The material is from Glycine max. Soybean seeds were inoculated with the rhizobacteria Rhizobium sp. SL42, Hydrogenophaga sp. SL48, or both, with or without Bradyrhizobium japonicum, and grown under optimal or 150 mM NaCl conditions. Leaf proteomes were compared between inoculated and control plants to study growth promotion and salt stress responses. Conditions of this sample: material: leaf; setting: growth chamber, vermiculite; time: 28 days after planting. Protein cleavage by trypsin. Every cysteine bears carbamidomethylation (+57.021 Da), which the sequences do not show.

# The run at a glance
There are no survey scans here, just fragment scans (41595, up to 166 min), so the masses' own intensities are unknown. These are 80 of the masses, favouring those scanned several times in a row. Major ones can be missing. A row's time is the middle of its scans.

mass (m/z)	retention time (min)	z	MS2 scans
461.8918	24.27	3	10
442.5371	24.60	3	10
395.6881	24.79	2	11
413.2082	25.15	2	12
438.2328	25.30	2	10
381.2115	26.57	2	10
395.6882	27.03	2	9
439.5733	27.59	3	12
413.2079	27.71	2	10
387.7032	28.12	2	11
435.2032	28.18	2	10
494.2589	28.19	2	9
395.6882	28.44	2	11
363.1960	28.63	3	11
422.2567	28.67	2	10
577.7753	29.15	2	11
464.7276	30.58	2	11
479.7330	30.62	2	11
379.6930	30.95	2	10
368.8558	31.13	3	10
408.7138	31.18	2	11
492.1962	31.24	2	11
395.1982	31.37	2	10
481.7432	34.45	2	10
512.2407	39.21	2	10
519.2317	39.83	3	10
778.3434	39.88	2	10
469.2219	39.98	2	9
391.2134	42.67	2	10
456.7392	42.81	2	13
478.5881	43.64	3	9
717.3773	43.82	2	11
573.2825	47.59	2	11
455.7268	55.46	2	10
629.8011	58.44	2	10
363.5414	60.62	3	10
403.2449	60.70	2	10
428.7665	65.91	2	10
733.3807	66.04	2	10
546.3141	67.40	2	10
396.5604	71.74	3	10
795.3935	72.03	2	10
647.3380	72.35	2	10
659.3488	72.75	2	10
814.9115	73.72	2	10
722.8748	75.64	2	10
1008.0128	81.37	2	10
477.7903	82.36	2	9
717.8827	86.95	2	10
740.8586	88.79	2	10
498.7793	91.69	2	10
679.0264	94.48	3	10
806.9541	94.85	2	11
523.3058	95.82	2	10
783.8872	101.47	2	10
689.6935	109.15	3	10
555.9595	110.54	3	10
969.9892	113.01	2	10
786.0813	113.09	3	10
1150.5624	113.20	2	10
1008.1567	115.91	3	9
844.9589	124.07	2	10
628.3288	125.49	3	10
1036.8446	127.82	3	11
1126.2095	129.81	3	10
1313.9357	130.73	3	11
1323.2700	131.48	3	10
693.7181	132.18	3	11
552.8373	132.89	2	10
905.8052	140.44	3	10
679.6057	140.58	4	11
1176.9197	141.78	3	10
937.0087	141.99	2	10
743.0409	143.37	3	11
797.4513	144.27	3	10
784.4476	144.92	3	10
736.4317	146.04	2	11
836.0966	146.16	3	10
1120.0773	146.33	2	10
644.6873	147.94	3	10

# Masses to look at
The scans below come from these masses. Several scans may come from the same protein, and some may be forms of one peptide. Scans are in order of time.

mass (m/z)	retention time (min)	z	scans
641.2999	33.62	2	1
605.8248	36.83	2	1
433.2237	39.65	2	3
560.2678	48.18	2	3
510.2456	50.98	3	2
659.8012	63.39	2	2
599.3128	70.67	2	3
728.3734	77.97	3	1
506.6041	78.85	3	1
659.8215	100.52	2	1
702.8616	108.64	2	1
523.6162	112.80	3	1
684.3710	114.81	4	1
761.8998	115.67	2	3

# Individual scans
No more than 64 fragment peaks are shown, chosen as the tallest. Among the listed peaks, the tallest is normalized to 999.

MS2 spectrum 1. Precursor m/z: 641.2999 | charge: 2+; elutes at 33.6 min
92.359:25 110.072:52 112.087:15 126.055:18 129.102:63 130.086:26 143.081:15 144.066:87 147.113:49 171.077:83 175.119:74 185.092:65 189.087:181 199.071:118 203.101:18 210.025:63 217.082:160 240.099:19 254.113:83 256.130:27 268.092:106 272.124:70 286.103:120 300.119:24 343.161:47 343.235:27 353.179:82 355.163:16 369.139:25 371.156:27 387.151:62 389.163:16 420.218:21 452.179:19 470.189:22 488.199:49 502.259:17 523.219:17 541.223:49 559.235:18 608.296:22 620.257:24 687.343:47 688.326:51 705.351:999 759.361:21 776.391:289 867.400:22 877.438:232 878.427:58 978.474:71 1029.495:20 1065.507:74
Potential peptides:
1) DTSTTAPSTTSGR [0.99]
Assigned peaks: y1 = 175.119, y4 = 420.218, y6 = 608.296, y7 = 705.351, y7^2 = 353.179, y8 = 776.391, y9 = 877.438, y10 = 978.474, y11 = 1065.507, b2 = 217.082, y7-18 = 687.343, y7-17 = 688.326, y8-17 = 759.361, b2-18 = 199.071, b3-18 = 286.103, b4-18 = 387.151, b5-18 = 488.199, b6-18 = 559.235, a2 = 189.087, int PS = 185.092, int TT = 203.101, int APS = 256.130, immonium R-17 = 112.087

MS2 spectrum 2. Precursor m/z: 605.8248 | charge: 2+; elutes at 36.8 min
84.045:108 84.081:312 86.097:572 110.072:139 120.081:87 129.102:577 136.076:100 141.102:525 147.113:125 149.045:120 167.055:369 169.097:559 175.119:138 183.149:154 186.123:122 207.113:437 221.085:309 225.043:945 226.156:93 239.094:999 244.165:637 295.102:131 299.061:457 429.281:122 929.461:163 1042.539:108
Potential peptides:
1) APLGQDAEGKPK [0.90]
Assigned peaks: y1 = 147.113, y2 = 244.165, y4 = 429.281, y9 = 929.461, y10 = 1042.539, b2 = 169.097, y1-18 = 129.102, y2-18 = 226.156, a2 = 141.102, immonium E-18 = 84.045, immonium K-17 = 84.081, immonium L/I = 86.097

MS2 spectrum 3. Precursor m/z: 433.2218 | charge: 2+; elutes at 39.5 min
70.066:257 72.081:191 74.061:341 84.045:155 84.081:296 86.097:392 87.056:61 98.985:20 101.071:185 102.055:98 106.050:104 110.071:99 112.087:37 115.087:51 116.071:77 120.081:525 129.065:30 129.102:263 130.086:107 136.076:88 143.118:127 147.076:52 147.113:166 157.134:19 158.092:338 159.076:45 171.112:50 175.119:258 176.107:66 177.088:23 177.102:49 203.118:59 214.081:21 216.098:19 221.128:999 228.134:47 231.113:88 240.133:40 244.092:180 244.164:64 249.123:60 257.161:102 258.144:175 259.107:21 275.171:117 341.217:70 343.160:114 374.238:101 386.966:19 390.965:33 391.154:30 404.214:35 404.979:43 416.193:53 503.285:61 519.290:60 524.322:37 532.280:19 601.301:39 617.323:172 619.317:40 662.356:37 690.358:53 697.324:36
Potential peptides:
1) TFNEVQK [0.90]
Assigned peaks: y1 = 147.113, y2 = 275.171, y3 = 374.238, y4 = 503.285, y5 = 617.323, b2 = 249.123, y1-18 = 129.102, y1-17 = 130.086, y2-18 = 257.161, y2-17 = 258.144, b2-18 = 231.113, a1 = 74.061, a2 = 221.128, int NE-28 = 216.098, int VQ = 228.134, int NE = 244.092, int NEV = 343.160, immonium V = 72.081, immonium E-18 = 84.045, immonium K-17 = 84.081, immonium N = 87.056, immonium Q = 101.071, immonium E = 102.055, immonium F = 120.081

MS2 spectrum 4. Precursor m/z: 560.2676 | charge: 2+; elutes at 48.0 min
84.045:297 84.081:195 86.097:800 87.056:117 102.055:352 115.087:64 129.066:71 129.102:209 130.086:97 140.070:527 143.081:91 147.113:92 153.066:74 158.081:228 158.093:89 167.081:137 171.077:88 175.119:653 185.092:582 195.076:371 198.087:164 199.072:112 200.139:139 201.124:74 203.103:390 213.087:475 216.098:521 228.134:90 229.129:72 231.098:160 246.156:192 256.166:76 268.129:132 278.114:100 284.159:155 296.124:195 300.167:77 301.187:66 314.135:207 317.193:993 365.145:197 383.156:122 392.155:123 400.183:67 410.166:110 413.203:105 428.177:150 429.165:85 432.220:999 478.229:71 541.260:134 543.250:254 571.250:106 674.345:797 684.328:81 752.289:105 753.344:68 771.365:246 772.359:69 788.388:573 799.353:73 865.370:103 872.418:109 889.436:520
Potential peptides:
1) ETTNLEDAAR [0.99]
Assigned peaks: y1 = 175.119, y2 = 246.156, y3 = 317.193, y4 = 432.220, y6 = 674.345, y7 = 788.388, y8 = 889.436, b2 = 231.098, y1-17 = 158.093, y2-17 = 229.129, y3-17 = 300.167, y5-18 = 543.250, y7-17 = 771.365, y8-17 = 872.418, b2-18 = 213.087, b3-18 = 314.135, b4-18 = 428.177, b4-17 = 429.165, b5-18 = 541.260, a1 = 102.055, a2 = 203.103, int AA-28 = 115.087, int AA = 143.081, int TN-18 = 198.087, int NL-28 = 200.139, int TN = 216.098, int NL = 228.134, immonium E-18 = 84.045, immonium L/I = 86.097, immonium N = 87.056

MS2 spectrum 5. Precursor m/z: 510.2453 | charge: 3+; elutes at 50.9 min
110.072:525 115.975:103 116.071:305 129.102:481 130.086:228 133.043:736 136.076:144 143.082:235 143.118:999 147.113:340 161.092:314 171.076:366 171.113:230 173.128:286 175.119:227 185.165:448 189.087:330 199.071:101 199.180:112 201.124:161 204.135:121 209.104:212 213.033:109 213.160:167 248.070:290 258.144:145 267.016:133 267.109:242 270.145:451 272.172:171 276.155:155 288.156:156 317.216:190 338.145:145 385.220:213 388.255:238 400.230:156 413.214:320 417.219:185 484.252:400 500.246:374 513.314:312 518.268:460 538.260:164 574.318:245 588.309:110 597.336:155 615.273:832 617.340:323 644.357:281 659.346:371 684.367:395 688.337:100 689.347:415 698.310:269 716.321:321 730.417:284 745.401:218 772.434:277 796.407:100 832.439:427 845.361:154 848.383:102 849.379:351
Potential peptides:
1) RLDDDTESLAHEK [0.99]
Assigned peaks: y1 = 147.113, y2 = 276.155, y3 = 413.214, y4 = 484.252, y5 = 597.336, y6 = 684.367, b3 = 385.220, b4 = 500.246, b5 = 615.273, b6 = 716.321, b7 = 845.361, y1-18 = 129.102, y1-17 = 130.086, y2-18 = 258.144, b6-18 = 698.310, int AHE = 338.145, immonium H = 110.072
Looks chimeric with: STVLVTGAGGR, charge 2, m/z 509.29; its peaks: y1 = 175.119, b2 = 189.087, b3 = 288.156, y5 = 417.219, y6 = 518.268, y7 = 617.340, y8 = 730.417

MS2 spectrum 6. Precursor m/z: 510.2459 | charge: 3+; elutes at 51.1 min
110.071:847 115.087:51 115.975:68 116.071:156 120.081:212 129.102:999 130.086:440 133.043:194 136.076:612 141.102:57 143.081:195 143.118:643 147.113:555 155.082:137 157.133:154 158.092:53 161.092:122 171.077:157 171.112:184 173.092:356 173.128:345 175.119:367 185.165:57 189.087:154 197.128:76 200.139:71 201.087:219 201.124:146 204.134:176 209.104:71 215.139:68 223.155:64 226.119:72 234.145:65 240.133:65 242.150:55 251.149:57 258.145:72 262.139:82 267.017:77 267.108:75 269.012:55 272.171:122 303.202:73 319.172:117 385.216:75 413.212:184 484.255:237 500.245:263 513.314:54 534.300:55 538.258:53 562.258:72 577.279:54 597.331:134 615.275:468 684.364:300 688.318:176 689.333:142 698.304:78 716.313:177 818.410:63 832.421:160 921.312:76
Same precursor as scan 5 and at about the same time. Recurring here: that scan's b4, b5, b6, y1, y3, y4, y5 and y6.
Potential peptides:
1) RLDDDTESLAHEK [0.99]
Assigned peaks: y1 = 147.113, y3 = 413.212, y4 = 484.255, y5 = 597.331, y6 = 684.364, b3 = 385.216, b4 = 500.245, b5 = 615.275, b6 = 716.313, y1-18 = 129.102, y1-17 = 130.086, y2-18 = 258.145, b6-18 = 698.304, a6 = 688.318, immonium H = 110.071

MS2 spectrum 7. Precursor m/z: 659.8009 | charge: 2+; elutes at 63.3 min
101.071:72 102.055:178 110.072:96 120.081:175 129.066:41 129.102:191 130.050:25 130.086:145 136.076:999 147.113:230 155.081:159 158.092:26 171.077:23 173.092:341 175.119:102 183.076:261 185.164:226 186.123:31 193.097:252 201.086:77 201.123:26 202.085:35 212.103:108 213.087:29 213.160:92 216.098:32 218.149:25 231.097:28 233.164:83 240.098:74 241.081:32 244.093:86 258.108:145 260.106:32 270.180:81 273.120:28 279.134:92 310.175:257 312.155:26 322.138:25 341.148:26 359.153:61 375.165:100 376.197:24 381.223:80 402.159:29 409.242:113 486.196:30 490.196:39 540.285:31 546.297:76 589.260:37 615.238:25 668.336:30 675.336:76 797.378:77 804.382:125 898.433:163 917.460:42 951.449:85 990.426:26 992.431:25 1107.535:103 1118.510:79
Potential peptides:
1) EAGYTEQMVYK [0.99]
Assigned peaks: y1 = 147.113, y2 = 310.175, y3 = 409.242, y4 = 540.285, y5 = 668.336, y6 = 797.378, y7 = 898.433, y9 = 1118.510, b2 = 201.086, b3 = 258.108, y1-18 = 129.102, y1-17 = 130.086, b2-18 = 183.076, b3-18 = 240.098, a1 = 102.055, a2 = 173.092, int AG = 129.066, int TE-18 = 213.087, int TE = 231.097, int QM = 260.106, int GYT = 322.138, int TEQ = 359.153, int TEQM = 490.196, immonium Q = 101.071, immonium Y = 136.076

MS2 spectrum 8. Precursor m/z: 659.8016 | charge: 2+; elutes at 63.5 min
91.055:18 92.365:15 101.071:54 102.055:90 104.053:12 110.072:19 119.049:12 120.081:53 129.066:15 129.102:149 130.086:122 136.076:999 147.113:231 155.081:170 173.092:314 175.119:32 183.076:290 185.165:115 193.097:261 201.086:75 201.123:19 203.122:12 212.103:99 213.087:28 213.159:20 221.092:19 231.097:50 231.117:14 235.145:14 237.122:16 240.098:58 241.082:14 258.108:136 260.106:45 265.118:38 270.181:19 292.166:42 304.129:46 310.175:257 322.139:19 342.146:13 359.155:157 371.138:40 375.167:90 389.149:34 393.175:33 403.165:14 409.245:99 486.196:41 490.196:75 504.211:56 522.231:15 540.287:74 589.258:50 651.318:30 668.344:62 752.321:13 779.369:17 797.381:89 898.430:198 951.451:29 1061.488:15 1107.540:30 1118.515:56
Same precursor as scan 7 and at about the same time. Shared peaks include scan 7's y1, y2, y3, y4, y5, y6, y7 and y9.
Potential peptides:
1) EAGYTEQMVYK [0.99]
Assigned peaks: y1 = 147.113, y2 = 310.175, y3 = 409.245, y4 = 540.287, y5 = 668.344, y6 = 797.381, y7 = 898.430, y8 = 1061.488, y9 = 1118.515, b2 = 201.086, b3 = 258.108, y1-18 = 129.102, y1-17 = 130.086, y2-18 = 292.166, y5-17 = 651.318, y6-18 = 779.369, b2-18 = 183.076, b3-18 = 240.098, b4-18 = 403.165, b5-18 = 504.211, a1 = 102.055, a2 = 173.092, int AG = 129.066, int GY-28 = 193.097, int MV-28 = 203.122, int TE-18 = 213.087, int GY = 221.092, int TE = 231.097, int MV = 231.117, int YT-28 = 237.122, int QM = 260.106, int YT = 265.118, int GYT-18 = 304.129, int GYT = 322.139, int TEQ = 359.155, int EQM-18 = 371.138, int EQM = 389.149, int AGYT = 393.175, int TEQM = 490.196, immonium Q = 101.071, immonium M = 104.053, immonium Y = 136.076

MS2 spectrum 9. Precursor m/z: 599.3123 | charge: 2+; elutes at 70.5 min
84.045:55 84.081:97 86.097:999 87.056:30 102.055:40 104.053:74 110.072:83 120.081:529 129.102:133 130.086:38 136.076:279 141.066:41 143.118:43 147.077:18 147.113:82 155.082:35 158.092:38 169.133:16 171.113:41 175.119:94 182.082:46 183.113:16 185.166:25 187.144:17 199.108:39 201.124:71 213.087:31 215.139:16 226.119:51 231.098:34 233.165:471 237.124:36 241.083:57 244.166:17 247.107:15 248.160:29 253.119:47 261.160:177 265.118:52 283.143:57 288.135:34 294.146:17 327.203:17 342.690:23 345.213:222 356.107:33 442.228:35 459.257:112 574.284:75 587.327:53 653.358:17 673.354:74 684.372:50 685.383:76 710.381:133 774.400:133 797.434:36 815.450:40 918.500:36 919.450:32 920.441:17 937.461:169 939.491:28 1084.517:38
Potential peptides:
1) IFYTVDNPTK [0.99]
Assigned peaks: y1 = 147.113, y2 = 248.160, y3 = 345.213, y4 = 459.257, y5 = 574.284, y6 = 673.354, y7 = 774.400, y8 = 937.461, b2 = 261.160, y1-18 = 129.102, y1-17 = 130.086, y3-18 = 327.203, y4-17 = 442.228, y8-18 = 919.450, y8-17 = 920.441, a2 = 233.165, int PT-28 = 171.113, int TV-18 = 183.113, int PT = 199.108, int TV = 201.124, int YT-28 = 237.124, int YT-18 = 247.107, int YT = 265.118, immonium K-17 = 84.081, immonium L/I = 86.097, immonium N = 87.056, immonium F = 120.081, immonium Y = 136.076

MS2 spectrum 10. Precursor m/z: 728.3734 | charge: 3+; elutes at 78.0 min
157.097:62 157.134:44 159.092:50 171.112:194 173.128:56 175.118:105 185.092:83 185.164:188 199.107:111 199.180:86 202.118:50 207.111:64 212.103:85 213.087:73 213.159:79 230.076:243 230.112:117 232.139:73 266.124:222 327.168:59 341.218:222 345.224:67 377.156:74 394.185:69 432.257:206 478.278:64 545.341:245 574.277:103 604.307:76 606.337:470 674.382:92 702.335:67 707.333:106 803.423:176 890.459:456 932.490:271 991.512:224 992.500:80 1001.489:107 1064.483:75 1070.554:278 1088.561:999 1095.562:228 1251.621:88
Potential peptides:
1) LVQHQPTQYPTSEELSIGR [0.99]
Assigned peaks: y1 = 175.118, y2 = 232.139, y3 = 345.224, y4 = 432.257, y5 = 545.341, y6 = 674.382, y7 = 803.423, y8 = 890.459, y9 = 991.512, y10 = 1088.561, y11 = 1251.621, b2 = 213.159, b3 = 341.218, b4 = 478.278, b5 = 606.337, b8 = 932.490, b9 = 1095.562, y10-18 = 1070.554, a2 = 185.164, int IG = 171.112, int PT = 199.107, int TQ-28 = 202.118, int TQ-18 = 212.103, int TQ = 230.112, int QH = 266.124, int QPT = 327.168, int QHQ = 394.185

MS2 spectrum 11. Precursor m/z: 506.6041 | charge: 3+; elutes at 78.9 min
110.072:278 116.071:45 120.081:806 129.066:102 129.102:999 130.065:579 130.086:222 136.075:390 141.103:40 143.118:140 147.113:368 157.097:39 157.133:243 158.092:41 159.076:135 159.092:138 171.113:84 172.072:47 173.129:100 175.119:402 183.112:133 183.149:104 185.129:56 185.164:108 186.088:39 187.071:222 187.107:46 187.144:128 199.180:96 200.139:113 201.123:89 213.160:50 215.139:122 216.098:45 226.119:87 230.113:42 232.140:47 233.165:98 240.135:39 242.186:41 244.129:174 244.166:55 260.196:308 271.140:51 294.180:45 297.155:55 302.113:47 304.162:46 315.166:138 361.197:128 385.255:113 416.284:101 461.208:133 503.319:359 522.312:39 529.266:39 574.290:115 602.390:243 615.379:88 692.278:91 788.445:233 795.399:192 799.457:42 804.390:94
Potential peptides:
1) AKDWTQGEVSGVLK [0.99]
Assigned peaks: y1 = 147.113, y2 = 260.196, y4 = 416.284, y5 = 503.319, y6 = 602.390, y8 = 788.445, b2 = 200.139, b3 = 315.166, y1-18 = 129.102, y1-17 = 130.086, y2-18 = 242.186, b2-17 = 183.112, b3-18 = 297.155, int VSG-18 = 226.119, int VSG = 244.129, immonium W = 159.092

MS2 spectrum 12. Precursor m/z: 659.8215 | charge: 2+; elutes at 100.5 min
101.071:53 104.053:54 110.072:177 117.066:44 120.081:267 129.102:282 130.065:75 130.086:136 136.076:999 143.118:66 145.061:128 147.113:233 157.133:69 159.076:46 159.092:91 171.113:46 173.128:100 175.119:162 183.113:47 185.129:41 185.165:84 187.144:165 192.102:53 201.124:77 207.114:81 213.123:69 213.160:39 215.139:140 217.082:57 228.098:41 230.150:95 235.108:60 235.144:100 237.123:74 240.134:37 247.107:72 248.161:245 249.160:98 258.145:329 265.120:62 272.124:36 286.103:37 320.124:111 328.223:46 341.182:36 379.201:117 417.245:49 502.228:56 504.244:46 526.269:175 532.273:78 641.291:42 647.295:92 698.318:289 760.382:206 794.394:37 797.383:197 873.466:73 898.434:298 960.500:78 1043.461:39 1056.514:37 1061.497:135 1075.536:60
Potential peptides:
1) SGLYTVGDFMTK [0.99]
Assigned peaks: y1 = 147.113, y2 = 248.161, y3 = 379.201, y4 = 526.269, y5 = 641.291, y6 = 698.318, y7 = 797.383, y8 = 898.434, y9 = 1061.497, b2 = 145.061, b3 = 258.145, y1-18 = 129.102, y1-17 = 130.086, b3-18 = 240.134, b5-18 = 504.244, a2 = 117.066, a3 = 230.150, int GL-28 = 143.118, int GL = 171.113, int TV-28 = 173.128, int TV-18 = 183.113, int TV = 201.124, int YT-28 = 237.123, int YT-18 = 247.107, int YT = 265.120, int VGD = 272.124, int GDF = 320.124, immonium M = 104.053, immonium F = 120.081, immonium Y = 136.076
Looks chimeric with: GSTDSILDDLER, charge 2, m/z 660.82; its peaks: y1 = 175.119, y3 = 417.245, y4 = 532.273, y5 = 647.295, y6 = 760.382, y7 = 873.466, y8 = 960.500

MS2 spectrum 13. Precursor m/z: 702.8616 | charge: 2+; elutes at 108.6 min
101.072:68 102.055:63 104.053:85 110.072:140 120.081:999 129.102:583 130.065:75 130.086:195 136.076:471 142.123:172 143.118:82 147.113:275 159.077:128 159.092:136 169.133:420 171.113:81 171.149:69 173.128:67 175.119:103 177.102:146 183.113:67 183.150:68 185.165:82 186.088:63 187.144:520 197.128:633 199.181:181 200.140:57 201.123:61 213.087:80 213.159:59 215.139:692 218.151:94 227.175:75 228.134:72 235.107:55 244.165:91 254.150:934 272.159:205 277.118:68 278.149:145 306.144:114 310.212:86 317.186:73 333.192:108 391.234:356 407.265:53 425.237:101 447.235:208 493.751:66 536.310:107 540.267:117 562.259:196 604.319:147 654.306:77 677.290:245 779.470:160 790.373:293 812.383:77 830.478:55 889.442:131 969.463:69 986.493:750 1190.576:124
Potential peptides:
1) ITGFPVIDDNWK [0.99]
Assigned peaks: y1 = 147.113, y2 = 333.192, y3 = 447.235, y4 = 562.259, y5 = 677.290, y6 = 790.373, y7 = 889.442, y8 = 986.493, y8^2 = 493.751, y10 = 1190.576, b2 = 215.139, b3 = 272.159, y1-18 = 129.102, y1-17 = 130.086, y8-17 = 969.463, b2-18 = 197.128, b3-18 = 254.150, a2 = 187.144, a3 = 244.165, int TG = 159.077, int VI-28 = 185.165, int VI = 213.159, int TGF = 306.144, int PVI = 310.212, int PVID = 425.237, int PVIDD = 540.267, int PVIDDN = 654.306, immonium F = 120.081, immonium W = 159.092

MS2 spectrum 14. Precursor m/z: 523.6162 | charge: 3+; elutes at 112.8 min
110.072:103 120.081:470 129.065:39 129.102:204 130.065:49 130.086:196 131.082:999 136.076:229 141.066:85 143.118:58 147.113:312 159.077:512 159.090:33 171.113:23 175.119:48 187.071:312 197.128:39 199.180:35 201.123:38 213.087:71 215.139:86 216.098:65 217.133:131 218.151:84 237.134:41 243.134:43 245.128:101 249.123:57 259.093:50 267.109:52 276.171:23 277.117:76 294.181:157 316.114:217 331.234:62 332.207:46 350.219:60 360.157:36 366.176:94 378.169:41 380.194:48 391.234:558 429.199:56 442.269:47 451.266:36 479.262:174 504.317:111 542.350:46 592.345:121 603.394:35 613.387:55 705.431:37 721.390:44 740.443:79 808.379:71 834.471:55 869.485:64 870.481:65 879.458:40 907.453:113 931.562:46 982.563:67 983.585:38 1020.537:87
Potential peptides:
1) SAGEELLEHVIPFK [0.99]
Assigned peaks: y1 = 147.113, y2 = 294.181, y3 = 391.234, y4 = 504.317, y6 = 740.443, y7 = 869.485, y8 = 982.563, b2 = 159.077, b3 = 216.098, y1-18 = 129.102, y1-17 = 130.086, y2-18 = 276.171, b2-18 = 141.066, a2 = 131.082, int AG = 129.065, int GE = 187.071, int EL-28 = 215.139, int PF-28 = 217.133, int HV = 237.134, int EL = 243.134, int PF = 245.128, int EE = 259.093, int EH = 267.109, int GEE = 316.114, int HVI = 350.219, int EHV = 366.176, int LEH = 380.194, int GEEL = 429.199, int LEHV = 479.262, immonium H = 110.072, immonium F = 120.081, y7 isotope = 870.481

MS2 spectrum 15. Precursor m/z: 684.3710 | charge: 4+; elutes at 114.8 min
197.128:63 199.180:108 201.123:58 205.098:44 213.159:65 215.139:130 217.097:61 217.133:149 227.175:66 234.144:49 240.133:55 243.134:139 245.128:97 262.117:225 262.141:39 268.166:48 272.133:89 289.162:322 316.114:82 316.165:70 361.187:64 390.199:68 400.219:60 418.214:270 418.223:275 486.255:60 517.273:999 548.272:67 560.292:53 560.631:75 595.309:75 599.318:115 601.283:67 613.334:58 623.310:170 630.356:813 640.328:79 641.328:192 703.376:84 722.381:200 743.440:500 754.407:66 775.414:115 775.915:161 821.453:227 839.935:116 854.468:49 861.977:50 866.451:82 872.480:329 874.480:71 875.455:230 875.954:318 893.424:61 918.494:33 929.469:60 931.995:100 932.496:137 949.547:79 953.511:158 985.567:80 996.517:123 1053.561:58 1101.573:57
Potential peptides:
1) KEDLHVVKPTTSVDEALEILVENR [0.99]
Assigned peaks: y2 = 289.162, y4 = 517.273, y5 = 630.356, y6 = 743.440, y7 = 872.480, y8 = 985.567, b4 = 486.255, b5 = 623.310, b6 = 722.381, b7 = 821.453, b8 = 949.547, b14^2 = 775.414, b15^2 = 839.935, b15^3 = 560.292, b16^2 = 875.455, b17^2 = 931.995, b18^2 = 996.517, y2-17 = 272.133, y5-17 = 613.334, y7-18 = 854.468, b2-18 = 240.133, b16-18^2 = 866.451, int IL-28 = 199.180, int LV = 213.159, int LE-28 = 215.139, int IL = 227.175, int LE = 243.134, int DEA = 316.114, int PTTSVD = 601.283, b15^3 isotope = 560.631, b14^2 isotope = 775.915, b16^2 isotope = 875.954, b17^2 isotope = 932.496

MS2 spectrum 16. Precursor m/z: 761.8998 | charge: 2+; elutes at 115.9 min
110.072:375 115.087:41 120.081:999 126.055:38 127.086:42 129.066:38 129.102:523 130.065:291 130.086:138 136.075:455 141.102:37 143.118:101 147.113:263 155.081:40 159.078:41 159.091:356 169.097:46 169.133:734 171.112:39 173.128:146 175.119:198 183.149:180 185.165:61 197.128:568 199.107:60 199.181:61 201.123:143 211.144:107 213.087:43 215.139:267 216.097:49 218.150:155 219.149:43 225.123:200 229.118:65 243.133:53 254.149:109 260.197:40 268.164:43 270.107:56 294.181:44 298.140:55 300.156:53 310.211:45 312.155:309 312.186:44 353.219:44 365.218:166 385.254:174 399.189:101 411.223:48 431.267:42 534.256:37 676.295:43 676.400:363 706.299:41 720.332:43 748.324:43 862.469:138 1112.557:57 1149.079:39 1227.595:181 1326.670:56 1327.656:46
Potential peptides:
1) VPVDSYWPTLFAK [0.99]
Assigned peaks: y1 = 147.113, y2 = 218.150, y3 = 365.218, y6 = 676.400, y10 = 1227.595, y11 = 1326.670, b2 = 197.128, b4 = 411.223, y1-18 = 129.102, y1-17 = 130.086, y2-17 = 201.123, a2 = 169.133, int PT-28 = 171.112, int PT = 199.107, int TL = 215.139, int PVD = 312.155, int PVDS = 399.189, int PVDSYW = 748.324, immonium F = 120.081, immonium Y = 136.075, immonium W = 159.091

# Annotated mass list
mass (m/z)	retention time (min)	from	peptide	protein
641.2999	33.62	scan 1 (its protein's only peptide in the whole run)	DTSTTAPSTTSGR	Phosphatidate cytidylyltransferase (I1NI71) (rests on one peptide)
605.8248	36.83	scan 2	APLGQDAEGKPK	NADH-cytochrome b5 reductase (I1K1F4)
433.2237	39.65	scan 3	TFNEVQK	CBS domain-containing protein (C6T453)
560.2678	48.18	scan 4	ETTNLEDAAR	CBS domain-containing protein (C6T453)
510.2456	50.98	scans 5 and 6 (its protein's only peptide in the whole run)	RLDDDTESLAHEK	HTH cro/C1-type domain-containing protein (C6SXJ2) (rests on one peptide)
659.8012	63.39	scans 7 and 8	EAGYTEQMVYK	NADH-cytochrome b5 reductase (I1K1F4)
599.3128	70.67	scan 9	IFYTVDNPTK	NADH-cytochrome b5 reductase (I1K1F4)
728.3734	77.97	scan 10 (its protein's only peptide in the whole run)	LVQHQPTQYPTSEELSIGR	small monomeric GTPase (I1LB56) (rests on one peptide)
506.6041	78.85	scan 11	AKDWTQGEVSGVLK	NADH-cytochrome b5 reductase (I1K1F4)
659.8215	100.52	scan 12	SGLYTVGDFMTK	CBS domain-containing protein (C6T453)
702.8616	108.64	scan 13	ITGFPVIDDNWK	CBS domain-containing protein (C6T453)
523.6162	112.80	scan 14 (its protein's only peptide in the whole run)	SAGEELLEHVIPFK	Small ribosomal subunit protein bS1c (I1L0M6) (rests on one peptide)
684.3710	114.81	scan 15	KEDLHVVKPTTSVDEALEILVENR	CBS domain-containing protein (C6T453)
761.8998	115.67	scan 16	VPVDSYWPTLFAK	Uncharacterized protein (I1JS37)

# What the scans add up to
- Scans 2, 7, 8, 9 and 11: 4 peptides of NADH-cytochrome b5 reductase (LOC100781191, I1K1F4). These scans cover residues 113-124, 245-254 and 298-322 of its 323 residues.
- Scans 3, 4, 12, 13 and 15: 5 peptides of CBS domain-containing protein (LOC100527375, C6T453). These scans cover residues 64-111, 147-153 and 176-185 of its 228 residues.